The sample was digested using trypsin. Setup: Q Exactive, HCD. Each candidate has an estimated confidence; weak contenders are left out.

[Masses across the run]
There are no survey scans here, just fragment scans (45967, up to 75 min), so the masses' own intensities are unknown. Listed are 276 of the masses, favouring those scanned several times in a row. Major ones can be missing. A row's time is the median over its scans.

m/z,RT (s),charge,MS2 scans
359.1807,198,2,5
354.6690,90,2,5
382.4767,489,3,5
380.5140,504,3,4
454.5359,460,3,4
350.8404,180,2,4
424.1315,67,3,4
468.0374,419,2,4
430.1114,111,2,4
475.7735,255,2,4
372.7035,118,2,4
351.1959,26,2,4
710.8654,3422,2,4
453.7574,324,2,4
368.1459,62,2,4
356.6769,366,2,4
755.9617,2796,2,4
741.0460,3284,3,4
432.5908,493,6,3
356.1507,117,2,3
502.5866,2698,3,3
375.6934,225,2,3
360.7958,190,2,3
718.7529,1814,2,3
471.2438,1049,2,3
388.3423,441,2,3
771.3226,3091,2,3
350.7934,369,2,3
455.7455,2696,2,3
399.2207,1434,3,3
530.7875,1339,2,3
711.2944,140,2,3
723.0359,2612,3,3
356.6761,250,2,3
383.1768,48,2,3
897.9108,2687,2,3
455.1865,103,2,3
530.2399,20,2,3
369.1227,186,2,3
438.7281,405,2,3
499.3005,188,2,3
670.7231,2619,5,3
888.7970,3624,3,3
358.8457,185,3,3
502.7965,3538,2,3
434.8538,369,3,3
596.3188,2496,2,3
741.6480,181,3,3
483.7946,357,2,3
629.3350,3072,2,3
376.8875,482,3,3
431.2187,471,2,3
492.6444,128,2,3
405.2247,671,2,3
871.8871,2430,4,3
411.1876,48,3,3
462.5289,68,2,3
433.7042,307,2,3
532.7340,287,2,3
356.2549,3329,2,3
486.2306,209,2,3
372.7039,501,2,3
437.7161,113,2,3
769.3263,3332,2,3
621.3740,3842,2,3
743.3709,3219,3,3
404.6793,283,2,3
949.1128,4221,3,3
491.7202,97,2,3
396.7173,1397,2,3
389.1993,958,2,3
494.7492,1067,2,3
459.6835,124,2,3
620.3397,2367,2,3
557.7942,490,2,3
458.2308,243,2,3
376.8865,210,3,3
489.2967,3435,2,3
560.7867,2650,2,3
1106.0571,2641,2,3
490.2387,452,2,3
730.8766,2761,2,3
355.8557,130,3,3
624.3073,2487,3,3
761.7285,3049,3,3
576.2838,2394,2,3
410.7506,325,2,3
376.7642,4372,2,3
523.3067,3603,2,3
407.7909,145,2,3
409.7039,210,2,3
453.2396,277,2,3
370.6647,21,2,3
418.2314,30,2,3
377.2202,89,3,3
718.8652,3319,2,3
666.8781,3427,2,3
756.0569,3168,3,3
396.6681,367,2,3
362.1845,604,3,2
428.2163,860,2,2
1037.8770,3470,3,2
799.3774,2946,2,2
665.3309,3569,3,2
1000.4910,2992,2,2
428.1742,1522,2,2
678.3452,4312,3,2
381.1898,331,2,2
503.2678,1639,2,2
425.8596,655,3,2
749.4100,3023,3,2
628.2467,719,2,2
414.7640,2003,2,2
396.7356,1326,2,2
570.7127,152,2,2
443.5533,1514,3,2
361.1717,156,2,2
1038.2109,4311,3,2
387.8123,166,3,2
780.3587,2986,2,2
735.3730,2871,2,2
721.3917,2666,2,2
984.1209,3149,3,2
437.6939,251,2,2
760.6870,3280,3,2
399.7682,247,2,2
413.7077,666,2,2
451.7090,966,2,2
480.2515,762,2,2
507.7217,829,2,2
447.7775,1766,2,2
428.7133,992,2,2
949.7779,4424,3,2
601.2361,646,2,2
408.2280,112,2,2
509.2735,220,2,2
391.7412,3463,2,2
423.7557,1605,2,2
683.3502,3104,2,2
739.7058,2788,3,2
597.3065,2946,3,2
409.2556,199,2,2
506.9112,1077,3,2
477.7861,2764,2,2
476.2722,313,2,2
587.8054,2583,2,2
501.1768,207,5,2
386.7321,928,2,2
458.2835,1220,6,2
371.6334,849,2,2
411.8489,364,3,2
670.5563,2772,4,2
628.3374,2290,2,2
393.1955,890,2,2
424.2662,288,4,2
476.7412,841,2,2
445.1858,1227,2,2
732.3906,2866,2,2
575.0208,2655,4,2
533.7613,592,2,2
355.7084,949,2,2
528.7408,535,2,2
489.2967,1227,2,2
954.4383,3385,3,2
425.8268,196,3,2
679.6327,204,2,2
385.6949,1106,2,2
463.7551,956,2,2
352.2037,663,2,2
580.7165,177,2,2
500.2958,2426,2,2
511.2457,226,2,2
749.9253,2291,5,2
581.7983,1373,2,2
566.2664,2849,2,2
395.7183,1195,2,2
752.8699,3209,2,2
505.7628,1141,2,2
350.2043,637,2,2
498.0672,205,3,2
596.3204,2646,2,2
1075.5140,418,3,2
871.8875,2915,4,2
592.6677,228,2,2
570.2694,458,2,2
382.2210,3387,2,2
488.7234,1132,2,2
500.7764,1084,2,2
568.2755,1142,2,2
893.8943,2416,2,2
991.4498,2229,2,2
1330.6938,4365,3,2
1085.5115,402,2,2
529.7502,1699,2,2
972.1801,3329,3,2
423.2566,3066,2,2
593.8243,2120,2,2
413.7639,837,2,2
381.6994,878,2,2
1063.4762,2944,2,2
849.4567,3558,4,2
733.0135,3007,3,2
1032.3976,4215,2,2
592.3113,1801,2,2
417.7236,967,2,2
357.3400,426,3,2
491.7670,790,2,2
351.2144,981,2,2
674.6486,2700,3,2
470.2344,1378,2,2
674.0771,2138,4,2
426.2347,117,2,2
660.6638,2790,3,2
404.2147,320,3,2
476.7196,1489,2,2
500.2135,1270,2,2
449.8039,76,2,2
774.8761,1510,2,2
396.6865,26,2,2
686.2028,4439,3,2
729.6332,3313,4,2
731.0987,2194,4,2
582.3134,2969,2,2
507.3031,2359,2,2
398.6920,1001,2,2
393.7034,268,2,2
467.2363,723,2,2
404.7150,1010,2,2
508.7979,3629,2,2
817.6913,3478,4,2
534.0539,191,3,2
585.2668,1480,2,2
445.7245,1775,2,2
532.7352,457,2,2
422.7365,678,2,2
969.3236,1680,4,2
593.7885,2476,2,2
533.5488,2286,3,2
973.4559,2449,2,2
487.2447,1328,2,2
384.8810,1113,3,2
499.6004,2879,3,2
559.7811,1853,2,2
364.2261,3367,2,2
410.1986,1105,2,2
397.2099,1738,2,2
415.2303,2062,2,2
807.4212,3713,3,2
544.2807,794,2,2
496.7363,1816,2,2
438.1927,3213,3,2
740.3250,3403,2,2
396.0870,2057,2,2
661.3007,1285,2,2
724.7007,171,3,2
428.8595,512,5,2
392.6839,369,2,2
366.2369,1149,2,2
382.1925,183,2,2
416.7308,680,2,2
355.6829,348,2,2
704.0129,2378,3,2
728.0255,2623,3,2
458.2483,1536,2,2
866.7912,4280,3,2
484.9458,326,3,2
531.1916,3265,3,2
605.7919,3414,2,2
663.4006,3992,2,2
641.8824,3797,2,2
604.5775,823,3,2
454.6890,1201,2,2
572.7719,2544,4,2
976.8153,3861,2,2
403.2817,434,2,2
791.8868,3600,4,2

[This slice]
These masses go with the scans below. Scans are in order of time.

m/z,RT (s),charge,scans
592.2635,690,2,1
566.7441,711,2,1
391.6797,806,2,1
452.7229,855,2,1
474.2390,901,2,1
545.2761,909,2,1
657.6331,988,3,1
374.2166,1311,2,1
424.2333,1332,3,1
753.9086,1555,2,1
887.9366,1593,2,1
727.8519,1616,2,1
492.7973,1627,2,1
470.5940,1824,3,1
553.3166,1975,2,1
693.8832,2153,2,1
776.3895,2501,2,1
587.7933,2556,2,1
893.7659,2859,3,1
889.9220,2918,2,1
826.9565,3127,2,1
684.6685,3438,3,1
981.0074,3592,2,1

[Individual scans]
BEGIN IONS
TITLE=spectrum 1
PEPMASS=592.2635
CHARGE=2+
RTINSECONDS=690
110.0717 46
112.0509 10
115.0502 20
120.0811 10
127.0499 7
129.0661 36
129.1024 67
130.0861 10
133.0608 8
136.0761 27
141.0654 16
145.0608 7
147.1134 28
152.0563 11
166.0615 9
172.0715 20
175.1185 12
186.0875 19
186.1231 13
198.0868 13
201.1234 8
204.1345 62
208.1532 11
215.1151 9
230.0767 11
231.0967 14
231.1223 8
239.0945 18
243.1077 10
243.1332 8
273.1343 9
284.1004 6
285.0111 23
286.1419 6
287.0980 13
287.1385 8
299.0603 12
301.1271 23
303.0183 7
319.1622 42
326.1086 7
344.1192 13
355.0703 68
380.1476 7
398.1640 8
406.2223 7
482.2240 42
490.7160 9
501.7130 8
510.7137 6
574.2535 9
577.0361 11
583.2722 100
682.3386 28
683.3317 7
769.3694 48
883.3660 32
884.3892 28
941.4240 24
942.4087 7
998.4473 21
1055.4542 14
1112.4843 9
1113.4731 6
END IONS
Proposed peptide: AGGGGDSVTYDGK
Confidence: near certain
Ion assignments:
115.05: int(GG)
129.07: b2
129.10: y1-H2O
130.09: y1-NH3
136.08: imm(Y)
147.11: y1
172.07: int(GGG)
186.09: b3
186.12: y2-H2O
201.12: int(VT)
204.13: y2
215.12: a4
230.08: int(GGD)
243.11: b4
287.10: int(GGGD)
319.16: y3
380.15: int(TYD)
482.22: y4
490.72: y10-H2O²⁺
583.27: y5
682.34: y6
769.37: y7
884.39: y8
941.42: y9
998.45: y10
1055.45: y11
1112.48: y12

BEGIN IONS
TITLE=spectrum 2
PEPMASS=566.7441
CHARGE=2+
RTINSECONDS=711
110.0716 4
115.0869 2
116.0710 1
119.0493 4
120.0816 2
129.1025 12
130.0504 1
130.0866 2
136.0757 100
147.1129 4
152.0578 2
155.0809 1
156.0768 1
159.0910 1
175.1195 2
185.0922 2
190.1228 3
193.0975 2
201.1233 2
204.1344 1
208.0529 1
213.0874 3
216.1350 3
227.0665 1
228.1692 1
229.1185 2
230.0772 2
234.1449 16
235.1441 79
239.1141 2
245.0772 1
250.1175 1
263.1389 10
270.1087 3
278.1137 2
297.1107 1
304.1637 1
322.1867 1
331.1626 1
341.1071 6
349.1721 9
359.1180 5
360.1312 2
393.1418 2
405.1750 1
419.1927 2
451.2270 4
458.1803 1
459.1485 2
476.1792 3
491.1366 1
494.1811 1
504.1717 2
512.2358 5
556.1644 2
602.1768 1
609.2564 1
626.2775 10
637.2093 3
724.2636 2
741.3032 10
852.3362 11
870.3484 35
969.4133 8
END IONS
Proposed peptide: YVEDNYDSK
Confidence: near certain
Ion assignments:
129.10: y1-H2O
130.09: y1-NH3
136.08: imm(Y)
147.11: y1
201.12: int(VE-CO)
216.14: y2-H2O
227.07: int(ED-H2O)
229.12: int(VE)
230.08: int(DN)
234.14: y2
235.14: a2
245.08: int(ED)
250.12: int(NY-CO)
263.14: b2
278.11: int(NY)
331.16: y3-H2O
341.11: int(EDN-H2O)
349.17: y3
359.12: int(EDN)
393.14: int(DNY)
512.24: y4
609.26: y5-NH3
626.28: y5
741.30: y6
852.34: y7-H2O
870.35: y7
969.41: y8

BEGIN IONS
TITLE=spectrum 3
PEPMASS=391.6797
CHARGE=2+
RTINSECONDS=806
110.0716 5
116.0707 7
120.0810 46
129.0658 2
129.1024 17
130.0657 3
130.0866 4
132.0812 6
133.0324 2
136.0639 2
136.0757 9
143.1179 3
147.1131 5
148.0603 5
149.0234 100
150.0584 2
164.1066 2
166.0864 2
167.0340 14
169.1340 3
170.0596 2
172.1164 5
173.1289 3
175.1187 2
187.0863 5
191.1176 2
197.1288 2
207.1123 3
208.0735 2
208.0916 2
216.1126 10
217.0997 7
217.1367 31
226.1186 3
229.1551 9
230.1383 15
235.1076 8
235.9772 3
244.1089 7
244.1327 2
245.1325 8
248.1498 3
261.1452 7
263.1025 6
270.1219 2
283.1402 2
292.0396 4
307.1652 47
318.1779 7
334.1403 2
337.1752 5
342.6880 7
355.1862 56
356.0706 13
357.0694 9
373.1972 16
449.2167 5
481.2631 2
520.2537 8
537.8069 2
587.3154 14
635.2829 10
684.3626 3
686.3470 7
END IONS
Proposed peptide: FDAMGNK
Confidence: near certain
Ion assignments:
120.08: imm(F)
129.10: y1-H2O
130.09: y1-NH3
147.11: y1
235.11: a2
244.13: y2-NH3
263.10: b2
318.18: y3
334.14: b3
449.22: y4
520.25: y5
635.28: y6

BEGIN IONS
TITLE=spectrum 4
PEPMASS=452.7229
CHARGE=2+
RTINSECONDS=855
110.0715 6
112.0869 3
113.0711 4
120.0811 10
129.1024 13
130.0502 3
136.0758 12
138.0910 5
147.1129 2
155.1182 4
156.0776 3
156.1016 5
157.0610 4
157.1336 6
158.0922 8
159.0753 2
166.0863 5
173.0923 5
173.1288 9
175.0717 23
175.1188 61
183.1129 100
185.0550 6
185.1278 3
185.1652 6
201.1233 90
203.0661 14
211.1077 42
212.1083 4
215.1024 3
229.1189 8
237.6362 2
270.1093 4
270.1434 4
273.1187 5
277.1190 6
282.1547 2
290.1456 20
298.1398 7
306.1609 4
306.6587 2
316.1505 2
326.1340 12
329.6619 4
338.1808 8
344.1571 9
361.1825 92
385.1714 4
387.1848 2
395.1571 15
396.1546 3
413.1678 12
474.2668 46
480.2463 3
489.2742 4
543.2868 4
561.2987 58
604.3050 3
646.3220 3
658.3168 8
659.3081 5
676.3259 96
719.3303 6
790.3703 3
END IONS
Proposed peptide: EVDSLADR
Confidence: near certain
Ion assignments:
112.09: imm(R-NH3)
157.13: int(LA-CO)
158.09: y1-NH3
175.07: int(DS-CO)
175.12: y1
185.06: int(DS-H2O)
185.13: int(LA)
201.12: a2
203.07: int(DS)
211.11: b2-H2O
215.10: int(VD)
229.12: b2
237.64: y4²⁺
273.12: y2-NH3
290.15: y2
316.15: a3
326.13: b3-H2O
329.66: y6-H2O²⁺
344.16: y3-NH3
361.18: y3
387.18: int(DSLA)
413.17: b4-H2O
474.27: y4
543.29: y5-H2O
561.30: y5
658.32: y6-H2O
676.33: y6

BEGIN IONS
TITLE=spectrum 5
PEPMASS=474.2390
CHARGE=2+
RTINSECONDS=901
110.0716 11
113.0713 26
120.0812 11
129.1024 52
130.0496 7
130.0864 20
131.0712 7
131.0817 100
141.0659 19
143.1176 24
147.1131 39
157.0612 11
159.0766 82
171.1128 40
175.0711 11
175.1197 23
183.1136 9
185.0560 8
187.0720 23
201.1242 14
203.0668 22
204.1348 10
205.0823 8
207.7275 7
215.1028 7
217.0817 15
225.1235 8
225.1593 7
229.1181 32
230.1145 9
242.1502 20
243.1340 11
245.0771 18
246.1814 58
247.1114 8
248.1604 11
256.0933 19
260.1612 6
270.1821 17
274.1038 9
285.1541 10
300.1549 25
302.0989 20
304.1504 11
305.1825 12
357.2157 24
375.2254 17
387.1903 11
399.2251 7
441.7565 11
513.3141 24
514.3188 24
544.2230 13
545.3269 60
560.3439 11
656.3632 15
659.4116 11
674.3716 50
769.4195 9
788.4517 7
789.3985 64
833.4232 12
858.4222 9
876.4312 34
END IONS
Proposed peptide: ASDEGLEVK
Confidence: near certain
Ion assignments:
129.10: y1-H2O
130.09: y1-NH3
131.08: a2
141.07: b2-H2O
143.12: int(GL-CO)
147.11: y1
159.08: b2
171.11: int(GL)
175.07: int(SD-CO)
185.06: int(SD-H2O)
187.07: int(EG)
201.12: int(EV-CO)
203.07: int(SD)
217.08: int(DE-CO)
225.12: int(LE-H2O)
229.12: int(EV)
243.13: int(LE)
245.08: int(DE)
246.18: y2
256.09: b3-H2O
274.10: b3
300.15: int(EGL)
302.10: int(DEG)
357.22: y3-H2O
375.23: y3
399.23: int(GLEV)
545.33: y5
656.36: y6-H2O
674.37: y6
789.40: y7
858.42: y8-H2O
876.43: y8

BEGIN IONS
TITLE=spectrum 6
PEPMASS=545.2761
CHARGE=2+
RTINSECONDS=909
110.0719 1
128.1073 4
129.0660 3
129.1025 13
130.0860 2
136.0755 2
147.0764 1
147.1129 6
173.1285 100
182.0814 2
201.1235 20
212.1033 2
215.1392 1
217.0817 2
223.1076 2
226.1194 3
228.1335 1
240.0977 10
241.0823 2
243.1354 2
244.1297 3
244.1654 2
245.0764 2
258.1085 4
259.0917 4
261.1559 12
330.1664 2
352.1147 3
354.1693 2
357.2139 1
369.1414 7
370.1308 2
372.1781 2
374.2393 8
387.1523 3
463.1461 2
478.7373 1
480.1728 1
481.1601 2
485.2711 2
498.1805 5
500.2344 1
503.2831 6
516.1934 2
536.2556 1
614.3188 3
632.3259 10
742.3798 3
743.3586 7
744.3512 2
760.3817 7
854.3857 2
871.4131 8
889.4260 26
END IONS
Proposed peptide: SIEQEELNK
Confidence: near certain
Ion assignments:
129.10: y1-H2O
130.09: y1-NH3
147.11: y1
173.13: a2
201.12: b2
215.14: int(IE-CO)
228.13: int(LN)
240.10: int(EQ-H2O)
241.08: int(EE-H2O)
243.14: int(IE)
244.13: y2-NH3
258.11: int(EQ)
259.09: int(EE)
261.16: y2
330.17: b3
357.21: y3-NH3
369.14: int(EQE-H2O)
372.18: y6-NH3²⁺
374.24: y3
387.15: int(EQE)
485.27: y4-H2O
500.23: int(IEQE)
503.28: y4
516.19: int(EQEE)
614.32: y5-H2O
632.33: y5
742.38: y6-H2O
743.36: y6-NH3
760.38: y6
871.41: y7-H2O
889.43: y7

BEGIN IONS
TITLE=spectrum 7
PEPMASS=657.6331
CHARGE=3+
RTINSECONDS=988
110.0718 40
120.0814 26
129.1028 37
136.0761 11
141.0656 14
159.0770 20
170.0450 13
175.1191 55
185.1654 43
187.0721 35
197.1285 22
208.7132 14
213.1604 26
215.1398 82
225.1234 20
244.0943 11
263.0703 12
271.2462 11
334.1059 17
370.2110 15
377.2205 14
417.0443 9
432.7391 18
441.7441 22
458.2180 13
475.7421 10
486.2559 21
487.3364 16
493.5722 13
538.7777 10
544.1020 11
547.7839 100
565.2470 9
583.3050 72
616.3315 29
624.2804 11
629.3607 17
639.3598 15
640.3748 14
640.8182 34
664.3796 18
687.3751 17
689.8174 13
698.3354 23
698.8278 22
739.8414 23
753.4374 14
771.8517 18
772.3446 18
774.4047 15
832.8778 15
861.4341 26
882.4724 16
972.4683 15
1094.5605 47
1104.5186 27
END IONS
Proposed peptide: ELGEM[+15.9949]DDAPDEHEALKR
Confidence: near certain
Ion assignments:
110.07: imm(H)
159.08: int(GE-CO)
175.12: y1
187.07: int(GE)
215.14: a2
225.12: b2-H2O
263.07: int(M[+15.9949]D)
334.11: int(GEM[+15.9949])
377.22: y6²⁺
432.74: y7-H2O²⁺
441.74: y7²⁺
487.34: y4
538.78: y9-H2O²⁺
547.78: y9²⁺
583.31: y10²⁺
640.82: y11²⁺
689.82: y12-NH3²⁺
698.34: y12²⁺
753.44: y6
771.85: y13²⁺
882.47: y7
1094.56: y9

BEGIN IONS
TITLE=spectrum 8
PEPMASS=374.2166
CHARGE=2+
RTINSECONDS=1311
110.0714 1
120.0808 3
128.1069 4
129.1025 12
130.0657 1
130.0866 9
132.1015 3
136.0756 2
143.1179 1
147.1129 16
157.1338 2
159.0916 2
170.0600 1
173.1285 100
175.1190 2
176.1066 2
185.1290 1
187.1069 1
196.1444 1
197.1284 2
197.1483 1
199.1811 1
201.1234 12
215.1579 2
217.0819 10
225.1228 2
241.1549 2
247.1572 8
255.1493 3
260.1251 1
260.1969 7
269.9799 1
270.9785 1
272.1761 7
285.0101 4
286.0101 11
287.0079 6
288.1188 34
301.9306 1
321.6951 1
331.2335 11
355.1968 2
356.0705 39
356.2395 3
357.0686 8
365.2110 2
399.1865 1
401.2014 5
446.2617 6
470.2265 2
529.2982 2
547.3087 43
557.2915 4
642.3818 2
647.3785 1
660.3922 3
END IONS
Proposed peptide: SLTDAIK
Confidence: very likely
Ion assignments:
129.10: y1-H2O
130.09: y1-NH3
147.11: y1
157.13: int(AI-CO)
173.13: a2
185.13: int(AI)
201.12: b2
217.08: int(TD)
260.20: y2
288.12: int(TDA)
321.70: y6-H2O²⁺
331.23: y3
365.21: parent-H2O²⁺
399.19: b4-H2O
401.20: int(LTDA)
446.26: y4
470.23: b5-H2O
529.30: y5-H2O
547.31: y5
642.38: y6-H2O
660.39: y6

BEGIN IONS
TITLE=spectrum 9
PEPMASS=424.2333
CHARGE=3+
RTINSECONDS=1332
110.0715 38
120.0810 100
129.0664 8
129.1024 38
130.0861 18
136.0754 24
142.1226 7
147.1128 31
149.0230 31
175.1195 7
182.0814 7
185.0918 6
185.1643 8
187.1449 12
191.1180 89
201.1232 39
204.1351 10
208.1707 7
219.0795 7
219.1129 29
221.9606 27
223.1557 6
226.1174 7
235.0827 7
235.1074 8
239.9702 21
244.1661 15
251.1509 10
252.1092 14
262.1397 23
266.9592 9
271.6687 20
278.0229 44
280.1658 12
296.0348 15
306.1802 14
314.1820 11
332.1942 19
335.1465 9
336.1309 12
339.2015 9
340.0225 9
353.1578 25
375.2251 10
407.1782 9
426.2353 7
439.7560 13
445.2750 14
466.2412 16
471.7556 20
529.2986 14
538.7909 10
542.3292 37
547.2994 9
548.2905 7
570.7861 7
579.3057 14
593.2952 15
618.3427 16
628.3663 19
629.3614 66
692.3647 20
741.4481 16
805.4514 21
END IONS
Proposed peptide: ITNHLVAM[+15.9949]IDK
Confidence: near certain
Ion assignments:
110.07: imm(H)
129.10: y1-H2O
130.09: y1-NH3
147.11: y1
187.14: a2
262.14: y2
375.23: y3
439.76: y8-CH4SO²⁺
466.24: b4
471.76: y8²⁺
529.30: y5-CH4SO
547.30: y10-CH4SO²⁺
570.79: y10-NH3²⁺
579.31: y10²⁺
593.30: y5
628.37: y6-CH4SO
692.36: y6
741.45: y7-CH4SO
805.45: y7

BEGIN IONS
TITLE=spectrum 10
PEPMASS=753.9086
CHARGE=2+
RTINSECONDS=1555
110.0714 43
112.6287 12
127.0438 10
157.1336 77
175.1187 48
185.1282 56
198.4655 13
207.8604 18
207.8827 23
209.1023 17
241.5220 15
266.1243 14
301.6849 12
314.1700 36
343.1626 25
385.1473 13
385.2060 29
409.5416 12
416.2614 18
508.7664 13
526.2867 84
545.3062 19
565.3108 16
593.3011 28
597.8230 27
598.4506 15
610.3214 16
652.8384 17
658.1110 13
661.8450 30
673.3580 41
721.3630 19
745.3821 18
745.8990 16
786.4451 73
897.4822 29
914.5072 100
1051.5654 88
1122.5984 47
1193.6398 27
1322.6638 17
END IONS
Proposed peptide: AIEAAHQLQEQLR
Confidence: near certain
Ion assignments:
110.07: imm(H)
157.13: a2
175.12: y1
185.13: b2
209.10: int(AH)
266.12: int(HQ)
314.17: b3
385.21: b4
416.26: y3
526.29: y8²⁺
545.31: y4
565.31: a6
593.30: b6
652.84: y11-H2O²⁺
661.85: y11²⁺
673.36: y5
721.36: b7
745.38: parent-NH3²⁺
786.45: y6
897.48: y7-NH3
914.51: y7
1051.57: y8
1122.60: y9
1193.64: y10
1322.66: y11

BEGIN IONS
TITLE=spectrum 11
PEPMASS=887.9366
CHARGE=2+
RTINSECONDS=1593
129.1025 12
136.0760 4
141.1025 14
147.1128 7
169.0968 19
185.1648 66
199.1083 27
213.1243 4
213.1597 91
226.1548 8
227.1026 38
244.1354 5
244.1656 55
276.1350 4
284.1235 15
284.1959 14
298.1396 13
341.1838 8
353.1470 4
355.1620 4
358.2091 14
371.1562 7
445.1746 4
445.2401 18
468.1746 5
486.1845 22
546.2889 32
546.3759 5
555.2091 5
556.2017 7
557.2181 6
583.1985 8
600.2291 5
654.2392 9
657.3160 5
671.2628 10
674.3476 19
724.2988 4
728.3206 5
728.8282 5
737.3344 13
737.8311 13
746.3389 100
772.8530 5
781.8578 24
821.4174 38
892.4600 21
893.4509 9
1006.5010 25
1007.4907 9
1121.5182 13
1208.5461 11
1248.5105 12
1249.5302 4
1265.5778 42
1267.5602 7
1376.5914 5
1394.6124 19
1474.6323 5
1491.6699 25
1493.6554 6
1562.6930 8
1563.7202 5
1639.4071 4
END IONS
Proposed peptide: IVAPEGSDNAFQTSNPK
Confidence: near certain
Ion assignments:
129.10: y1-H2O
141.10: int(AP-CO)
147.11: y1
169.10: int(AP)
185.16: a2
199.11: int(PE-CO)
213.16: b2
226.15: y2-H2O
227.10: int(PE)
244.17: y2
276.14: int(FQ)
284.12: int(PEG)
284.20: b3
298.14: int(APE)
341.18: y3-NH3
355.16: int(APEG)
358.21: y3
371.16: int(PEGS)
445.24: y4
486.18: int(PEGSD)
546.29: y5
600.23: int(PEGSDN)
657.32: y6-NH3
674.35: y6
737.33: y14-H2O²⁺
737.83: y14-NH3²⁺
746.34: y14²⁺
772.85: y15-H2O²⁺
781.86: y15²⁺
821.42: y7
892.46: y8
1006.50: y9
1121.52: y10
1208.55: y11
1265.58: y12
1394.61: y13
1474.63: y14-NH3
1491.67: y14
1562.69: y15

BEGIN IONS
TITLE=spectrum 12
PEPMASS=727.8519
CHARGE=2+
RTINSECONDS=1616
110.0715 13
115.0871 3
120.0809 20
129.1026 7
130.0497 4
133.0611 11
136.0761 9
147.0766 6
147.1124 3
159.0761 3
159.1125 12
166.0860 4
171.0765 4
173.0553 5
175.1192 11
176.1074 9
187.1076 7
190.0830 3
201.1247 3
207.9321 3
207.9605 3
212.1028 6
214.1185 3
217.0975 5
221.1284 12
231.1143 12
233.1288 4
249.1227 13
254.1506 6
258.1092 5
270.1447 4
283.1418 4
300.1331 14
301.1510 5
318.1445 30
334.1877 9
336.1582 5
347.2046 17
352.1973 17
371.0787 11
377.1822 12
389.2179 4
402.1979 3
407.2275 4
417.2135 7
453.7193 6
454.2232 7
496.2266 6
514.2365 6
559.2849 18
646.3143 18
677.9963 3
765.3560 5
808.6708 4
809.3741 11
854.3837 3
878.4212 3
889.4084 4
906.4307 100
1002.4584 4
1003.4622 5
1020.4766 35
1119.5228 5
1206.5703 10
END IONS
Proposed peptide: FTSVNPYSPDATR
Confidence: near certain
Ion assignments:
120.08: imm(F)
136.08: imm(Y)
159.11: int(SV-CO)
175.12: y1
187.11: int(SV)
212.10: int(NP)
214.12: int(VN)
221.13: a2
231.11: b2-H2O
249.12: b2
283.14: int(SVN-H2O)
301.15: int(SVN)
318.14: b3-H2O
336.16: b3
347.20: y3
402.20: int(TSVN)
417.21: b4-H2O
453.72: y8²⁺
454.22: y8²⁺ M+1
559.28: y5
646.31: b6
809.37: b7
878.42: b8-H2O
889.41: y8-NH3
906.43: y8
1002.46: y9-H2O
1003.46: y9-NH3
1020.48: y9
1119.52: y10
1206.57: y11

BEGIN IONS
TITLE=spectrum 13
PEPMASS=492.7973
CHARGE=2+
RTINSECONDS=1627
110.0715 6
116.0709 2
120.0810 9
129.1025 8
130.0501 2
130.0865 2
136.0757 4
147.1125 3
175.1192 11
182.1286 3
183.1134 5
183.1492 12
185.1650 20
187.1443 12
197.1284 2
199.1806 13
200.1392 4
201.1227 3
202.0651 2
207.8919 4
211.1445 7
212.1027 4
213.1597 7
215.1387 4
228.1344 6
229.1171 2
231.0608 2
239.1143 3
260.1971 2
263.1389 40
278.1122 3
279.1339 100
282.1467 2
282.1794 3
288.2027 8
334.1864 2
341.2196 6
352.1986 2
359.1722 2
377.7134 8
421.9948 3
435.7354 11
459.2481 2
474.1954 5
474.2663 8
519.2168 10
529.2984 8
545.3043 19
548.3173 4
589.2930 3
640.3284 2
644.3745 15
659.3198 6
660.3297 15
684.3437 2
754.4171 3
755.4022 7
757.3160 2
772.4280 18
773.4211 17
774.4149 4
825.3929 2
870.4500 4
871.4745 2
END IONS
Proposed peptide: LVQVAGELR
Confidence: near certain
Ion assignments:
175.12: y1
185.17: a2
213.16: b2
228.13: int(VAG)
288.20: y2
341.22: b3
377.71: y7-H2O²⁺
474.27: y4
545.30: y5
644.37: y6
754.42: y7-H2O
755.40: y7-NH3
772.43: y7

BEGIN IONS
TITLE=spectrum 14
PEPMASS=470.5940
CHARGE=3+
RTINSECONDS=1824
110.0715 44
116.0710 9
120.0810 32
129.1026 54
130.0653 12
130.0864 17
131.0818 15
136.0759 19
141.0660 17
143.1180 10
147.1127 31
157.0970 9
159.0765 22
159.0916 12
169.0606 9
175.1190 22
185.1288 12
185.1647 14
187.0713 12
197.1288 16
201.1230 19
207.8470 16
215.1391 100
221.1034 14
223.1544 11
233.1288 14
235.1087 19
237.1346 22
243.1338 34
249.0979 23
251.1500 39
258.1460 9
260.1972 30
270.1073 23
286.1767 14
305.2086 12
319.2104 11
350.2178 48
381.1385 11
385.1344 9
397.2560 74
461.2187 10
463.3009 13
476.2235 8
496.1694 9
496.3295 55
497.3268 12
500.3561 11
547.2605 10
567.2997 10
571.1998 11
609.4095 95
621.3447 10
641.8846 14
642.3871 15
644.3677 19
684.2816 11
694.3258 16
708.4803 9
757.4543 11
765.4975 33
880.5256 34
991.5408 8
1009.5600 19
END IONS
Proposed peptide: IEGTEDGVIVHLK
Confidence: near certain
Ion assignments:
110.07: imm(H)
129.10: y1-H2O
130.09: y1-NH3
131.08: int(GT-CO)
141.07: int(GT-H2O)
147.11: y1
157.10: int(GV)
159.08: int(GT)
169.06: int(EG-H2O)
187.07: int(EG)
215.14: a2
223.15: int(HL-CO)
237.13: int(VH)
243.13: b2
251.15: int(HL)
260.20: y2
305.21: y5²⁺
350.22: int(IVH)
397.26: y3
463.30: int(IVHL)
496.33: y4
609.41: y5
684.28: b7-H2O
708.48: y6
765.50: y7
880.53: y8
1009.56: y9

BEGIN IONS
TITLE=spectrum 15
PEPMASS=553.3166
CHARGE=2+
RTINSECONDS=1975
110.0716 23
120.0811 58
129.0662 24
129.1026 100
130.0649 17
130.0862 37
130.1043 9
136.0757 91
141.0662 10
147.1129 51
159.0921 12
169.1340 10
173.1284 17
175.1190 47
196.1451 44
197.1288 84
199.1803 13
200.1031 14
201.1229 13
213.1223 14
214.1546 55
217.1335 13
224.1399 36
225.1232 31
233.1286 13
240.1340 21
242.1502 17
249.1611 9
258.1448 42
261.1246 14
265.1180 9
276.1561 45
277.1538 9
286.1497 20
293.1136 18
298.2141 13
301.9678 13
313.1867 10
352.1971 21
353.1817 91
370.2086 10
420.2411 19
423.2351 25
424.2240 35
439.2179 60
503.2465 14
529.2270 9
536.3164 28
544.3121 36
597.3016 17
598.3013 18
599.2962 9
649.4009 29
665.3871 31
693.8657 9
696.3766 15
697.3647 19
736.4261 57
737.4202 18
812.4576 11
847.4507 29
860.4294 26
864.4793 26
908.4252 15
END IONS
Proposed peptide: QLQAILYEK
Confidence: near certain
Ion assignments:
129.10: y1-H2O
130.09: y1-NH3
130.10: y1-H2O M+1
136.08: imm(Y)
147.11: y1
200.10: int(QA)
214.15: a2
224.14: b2-H2O
225.12: b2-NH3
242.15: b2
249.16: int(LY-CO)
258.14: y2-H2O
265.12: int(YE-CO)
276.16: y2
277.15: int(LY)
293.11: int(YE)
298.21: int(AIL)
313.19: int(LQA)
352.20: b3-H2O
353.18: b3-NH3
370.21: b3
423.24: b4-H2O
424.22: b4-NH3
439.22: y3
536.32: b5-H2O
544.31: parent-H2O²⁺
649.40: b6-H2O
665.39: y5
736.43: y6
847.45: y7-NH3
864.48: y7

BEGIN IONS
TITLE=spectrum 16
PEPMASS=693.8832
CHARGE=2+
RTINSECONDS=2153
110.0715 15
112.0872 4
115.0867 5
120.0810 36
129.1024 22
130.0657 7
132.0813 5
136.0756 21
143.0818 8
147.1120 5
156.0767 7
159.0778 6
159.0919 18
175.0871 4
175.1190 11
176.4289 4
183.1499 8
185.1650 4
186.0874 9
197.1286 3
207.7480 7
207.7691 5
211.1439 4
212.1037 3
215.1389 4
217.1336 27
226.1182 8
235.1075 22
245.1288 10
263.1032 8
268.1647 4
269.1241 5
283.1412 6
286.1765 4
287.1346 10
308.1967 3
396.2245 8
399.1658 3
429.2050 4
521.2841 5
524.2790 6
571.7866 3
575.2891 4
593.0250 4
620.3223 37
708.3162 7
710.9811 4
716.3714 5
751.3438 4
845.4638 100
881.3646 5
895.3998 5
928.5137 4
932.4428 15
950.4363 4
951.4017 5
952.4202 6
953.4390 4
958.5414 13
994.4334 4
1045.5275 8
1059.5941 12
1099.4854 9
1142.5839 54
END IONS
Proposed peptide: AAGQTLPQVAQFR
Confidence: very likely
Ion assignments:
112.09: imm(R-NH3)
115.09: a2
120.08: imm(F)
143.08: b2
175.12: y1
269.12: int(GQT-H2O)
287.13: int(GQT)
396.22: int(PQVA)
429.21: b5
521.28: y4
524.28: b6-H2O
845.46: y7
958.54: y8
1059.59: y9
Probable co-eluting peptide: FPPLSEAAQEAAR, charge 2, m/z 693.86; its peaks: b2 245.13, y7 716.37, y9 932.44, y10 1045.53, y11 1142.58

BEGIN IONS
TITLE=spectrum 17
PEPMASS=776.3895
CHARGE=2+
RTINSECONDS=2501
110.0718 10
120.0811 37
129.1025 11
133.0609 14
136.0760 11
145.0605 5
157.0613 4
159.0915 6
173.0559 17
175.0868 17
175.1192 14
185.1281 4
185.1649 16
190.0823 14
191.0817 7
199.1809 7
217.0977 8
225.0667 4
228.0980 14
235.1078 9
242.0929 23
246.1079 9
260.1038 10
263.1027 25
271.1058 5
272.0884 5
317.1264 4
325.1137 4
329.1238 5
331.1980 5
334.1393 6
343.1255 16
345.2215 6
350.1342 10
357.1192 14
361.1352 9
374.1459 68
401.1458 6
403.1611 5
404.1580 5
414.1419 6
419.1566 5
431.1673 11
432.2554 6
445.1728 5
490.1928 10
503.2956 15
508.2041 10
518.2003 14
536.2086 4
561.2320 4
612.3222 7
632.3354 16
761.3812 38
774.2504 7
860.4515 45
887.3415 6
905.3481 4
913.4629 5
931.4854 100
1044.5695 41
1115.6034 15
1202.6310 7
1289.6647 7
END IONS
Proposed peptide: FDSSAIAVEEASGLR
Confidence: near certain
Ion assignments:
120.08: imm(F)
145.06: int(SG)
175.12: y1
185.13: int(AI)
228.10: int(SSA-H2O)
235.11: a2
246.11: int(SSA)
263.10: b2
345.22: y3
350.13: b3
361.14: int(DSSA)
419.16: b4-H2O
432.26: y4
490.19: b5-H2O
503.30: y5
508.20: b5
632.34: y6
761.38: y7
860.45: y8
913.46: y9-H2O
931.49: y9
1044.57: y10
1115.60: y11
1202.63: y12
1289.66: y13

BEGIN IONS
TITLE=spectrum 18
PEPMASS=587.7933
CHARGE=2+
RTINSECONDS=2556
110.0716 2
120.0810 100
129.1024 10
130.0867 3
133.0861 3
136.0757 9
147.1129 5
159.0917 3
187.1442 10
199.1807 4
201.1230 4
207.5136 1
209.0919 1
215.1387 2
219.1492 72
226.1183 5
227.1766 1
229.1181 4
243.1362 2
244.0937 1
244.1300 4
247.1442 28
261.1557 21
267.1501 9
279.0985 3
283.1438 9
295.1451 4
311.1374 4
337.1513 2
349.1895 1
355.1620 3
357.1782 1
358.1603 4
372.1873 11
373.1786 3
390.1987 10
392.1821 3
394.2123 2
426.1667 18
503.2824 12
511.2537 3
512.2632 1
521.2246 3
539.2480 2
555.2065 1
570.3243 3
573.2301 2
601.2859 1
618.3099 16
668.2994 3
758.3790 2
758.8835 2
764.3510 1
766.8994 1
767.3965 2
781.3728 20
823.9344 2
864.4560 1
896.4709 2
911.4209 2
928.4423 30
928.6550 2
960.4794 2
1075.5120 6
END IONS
Proposed peptide: VFFYDIENK
Confidence: near certain
Ion assignments:
120.08: imm(F)
129.10: y1-H2O
130.09: y1-NH3
136.08: imm(Y)
147.11: y1
201.12: int(DI-CO)
215.14: int(IE-CO)
219.15: a2
229.12: int(DI)
243.14: int(IE)
244.09: int(EN)
244.13: y2-NH3
247.14: b2
261.16: y2
267.15: int(FF-CO)
279.10: int(YD)
283.14: int(FY-CO)
295.15: int(FF)
311.14: int(FY)
357.18: int(IEN)
358.16: int(DIE)
372.19: y3-H2O
390.20: y3
392.18: int(YDI)
394.21: b3
426.17: int(FYD)
503.28: y4
521.22: int(YDIE)
539.25: int(FYDI)
601.29: y5-NH3
618.31: y5
764.35: y6-NH3
781.37: y6
911.42: y7-NH3
928.44: y7
1075.51: y8

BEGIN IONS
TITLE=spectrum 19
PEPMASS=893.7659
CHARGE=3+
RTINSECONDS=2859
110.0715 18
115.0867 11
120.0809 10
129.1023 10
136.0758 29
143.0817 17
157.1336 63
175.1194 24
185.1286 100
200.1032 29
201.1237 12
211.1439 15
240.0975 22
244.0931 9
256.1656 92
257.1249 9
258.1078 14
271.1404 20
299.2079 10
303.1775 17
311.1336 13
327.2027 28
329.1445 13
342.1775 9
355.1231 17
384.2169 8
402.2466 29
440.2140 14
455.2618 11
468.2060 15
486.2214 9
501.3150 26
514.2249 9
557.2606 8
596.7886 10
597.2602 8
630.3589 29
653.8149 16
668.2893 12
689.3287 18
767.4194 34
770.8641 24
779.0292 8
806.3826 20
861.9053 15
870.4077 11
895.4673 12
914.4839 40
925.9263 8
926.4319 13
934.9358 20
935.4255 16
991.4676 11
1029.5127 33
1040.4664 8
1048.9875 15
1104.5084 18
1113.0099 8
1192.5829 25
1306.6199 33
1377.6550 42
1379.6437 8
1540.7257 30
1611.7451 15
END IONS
Proposed peptide: ALAAQQDIEQAYANYDFHEVVQR
Confidence: near certain
Ion assignments:
110.07: imm(H)
115.09: int(AA-CO)
120.08: imm(F)
136.08: imm(Y)
143.08: int(AA)
157.13: a2
175.12: y1
185.13: b2
200.10: int(AQ)
240.10: int(EQ-H2O)
244.09: int(QD)
256.17: b3
257.12: int(QQ)
258.11: int(EQ)
271.14: int(AAQ)
299.21: a4
303.18: y2
311.13: int(EQA-H2O)
327.20: b4
329.14: int(EQA)
384.22: y6²⁺
402.25: y3
455.26: b5
486.22: int(QDIE)
501.32: y4
596.79: y9²⁺
630.36: y5
653.81: y10²⁺
689.33: y11²⁺
767.42: y6
770.86: y12²⁺
806.38: y13²⁺
861.91: y14-NH3²⁺
870.41: y14²⁺
914.48: y7
925.93: y15-H2O²⁺
926.43: y15-H2O²⁺ M+1
934.94: y15²⁺
991.47: y16²⁺
1029.51: y8
1040.47: y17-NH3²⁺
1048.99: y17²⁺
1104.51: y18-NH3²⁺
1113.01: y18²⁺
1192.58: y9
1306.62: y10
1377.66: y11
1540.73: y12
1611.75: y13

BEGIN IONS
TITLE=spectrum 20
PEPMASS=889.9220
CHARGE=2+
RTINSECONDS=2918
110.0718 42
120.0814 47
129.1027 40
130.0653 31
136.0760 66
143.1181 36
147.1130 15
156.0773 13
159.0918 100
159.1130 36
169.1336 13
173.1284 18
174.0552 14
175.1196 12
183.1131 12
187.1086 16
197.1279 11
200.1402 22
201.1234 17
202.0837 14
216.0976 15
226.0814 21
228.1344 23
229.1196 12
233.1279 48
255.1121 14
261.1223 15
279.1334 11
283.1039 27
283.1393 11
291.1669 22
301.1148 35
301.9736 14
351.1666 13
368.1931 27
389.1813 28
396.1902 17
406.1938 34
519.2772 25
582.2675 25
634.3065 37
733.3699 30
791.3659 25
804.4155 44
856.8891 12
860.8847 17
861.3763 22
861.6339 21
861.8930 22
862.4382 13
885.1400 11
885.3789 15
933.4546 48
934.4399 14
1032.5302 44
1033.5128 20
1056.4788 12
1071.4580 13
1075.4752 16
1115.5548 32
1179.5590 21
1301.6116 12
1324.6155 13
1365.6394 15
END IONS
Proposed peptide: ENGLWM[+15.9949]VEAVDIDSGK
Confidence: near certain
Ion assignments:
129.10: y1-H2O
147.11: y1
159.09: imm(W)
187.11: y2-NH3
216.10: a2
226.08: b2-H2O
283.10: b3-H2O
291.17: y3
301.11: b3
396.19: b4-H2O
406.19: y4
519.28: y5
582.27: b5-H2O
634.31: y6
733.37: y7
804.42: y8
933.45: y9
1032.53: y10
1115.55: y11-CH4SO
1179.56: y11
1365.64: y12

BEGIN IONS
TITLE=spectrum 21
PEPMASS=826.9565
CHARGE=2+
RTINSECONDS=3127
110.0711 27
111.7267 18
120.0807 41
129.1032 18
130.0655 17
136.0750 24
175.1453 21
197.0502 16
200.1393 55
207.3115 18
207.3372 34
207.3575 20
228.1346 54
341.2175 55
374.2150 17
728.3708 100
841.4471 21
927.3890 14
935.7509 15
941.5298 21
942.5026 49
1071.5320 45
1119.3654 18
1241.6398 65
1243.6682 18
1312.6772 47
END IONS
Proposed peptide: NLLAGLETLPQEAQR
Confidence: near certain
Ion assignments:
200.14: a2
228.13: b2
341.22: b3
374.22: y3
728.37: y6
841.45: y7
942.50: y8
1071.53: y9
1241.64: y11
1312.68: y12

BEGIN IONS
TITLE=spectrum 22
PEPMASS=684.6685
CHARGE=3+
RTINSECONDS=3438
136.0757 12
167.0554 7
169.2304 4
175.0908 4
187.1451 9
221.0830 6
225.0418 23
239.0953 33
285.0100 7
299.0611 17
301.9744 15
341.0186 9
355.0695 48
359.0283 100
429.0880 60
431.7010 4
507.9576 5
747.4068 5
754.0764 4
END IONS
Proposed peptide: not identified

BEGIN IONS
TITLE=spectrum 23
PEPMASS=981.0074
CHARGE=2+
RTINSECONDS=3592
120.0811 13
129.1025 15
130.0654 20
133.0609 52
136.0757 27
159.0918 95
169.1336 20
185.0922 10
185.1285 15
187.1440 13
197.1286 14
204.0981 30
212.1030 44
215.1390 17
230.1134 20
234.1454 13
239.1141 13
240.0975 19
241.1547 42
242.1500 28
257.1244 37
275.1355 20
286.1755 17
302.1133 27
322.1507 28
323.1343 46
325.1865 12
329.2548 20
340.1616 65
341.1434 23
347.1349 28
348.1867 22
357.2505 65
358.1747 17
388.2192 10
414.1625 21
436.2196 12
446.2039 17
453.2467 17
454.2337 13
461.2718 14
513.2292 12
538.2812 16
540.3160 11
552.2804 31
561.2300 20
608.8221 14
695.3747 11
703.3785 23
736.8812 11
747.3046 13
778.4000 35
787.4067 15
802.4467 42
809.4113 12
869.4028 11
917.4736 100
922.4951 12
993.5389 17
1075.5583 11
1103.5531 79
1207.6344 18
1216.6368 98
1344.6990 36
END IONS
Proposed peptide: VPSNDQIDVALNSFLNSK
Confidence: very likely
Ion assignments:
120.08: imm(F)
129.10: y1-H2O
169.13: a2
197.13: b2
234.15: y2
348.19: y3
461.27: y4
513.23: b5
695.37: y6
809.41: y7
869.40: b8
922.50: y8
993.54: y9
1207.63: y11

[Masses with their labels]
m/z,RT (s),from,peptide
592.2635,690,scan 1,AGGGGDSVTYDGK
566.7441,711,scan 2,YVEDNYDSK
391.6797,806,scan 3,FDAMGNK
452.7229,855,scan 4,EVDSLADR
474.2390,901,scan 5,ASDEGLEVK
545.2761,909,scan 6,SIEQEELNK
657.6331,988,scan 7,ELGEM[+15.9949]DDAPDEHEALKR
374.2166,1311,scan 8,SLTDAIK
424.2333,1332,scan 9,ITNHLVAM[+15.9949]IDK
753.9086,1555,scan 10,AIEAAHQLQEQLR
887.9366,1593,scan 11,IVAPEGSDNAFQTSNPK
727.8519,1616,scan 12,FTSVNPYSPDATR
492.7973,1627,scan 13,LVQVAGELR
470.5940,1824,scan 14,IEGTEDGVIVHLK
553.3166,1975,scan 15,QLQAILYEK
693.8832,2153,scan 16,AAGQTLPQVAQFR
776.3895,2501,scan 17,FDSSAIAVEEASGLR
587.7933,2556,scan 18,VFFYDIENK
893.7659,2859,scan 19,ALAAQQDIEQAYANYDFHEVVQR
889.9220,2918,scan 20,ENGLWM[+15.9949]VEAVDIDSGK
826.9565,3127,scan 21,NLLAGLETLPQEAQR
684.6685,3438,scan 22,not assigned
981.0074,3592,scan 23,VPSNDQIDVALNSFLNSK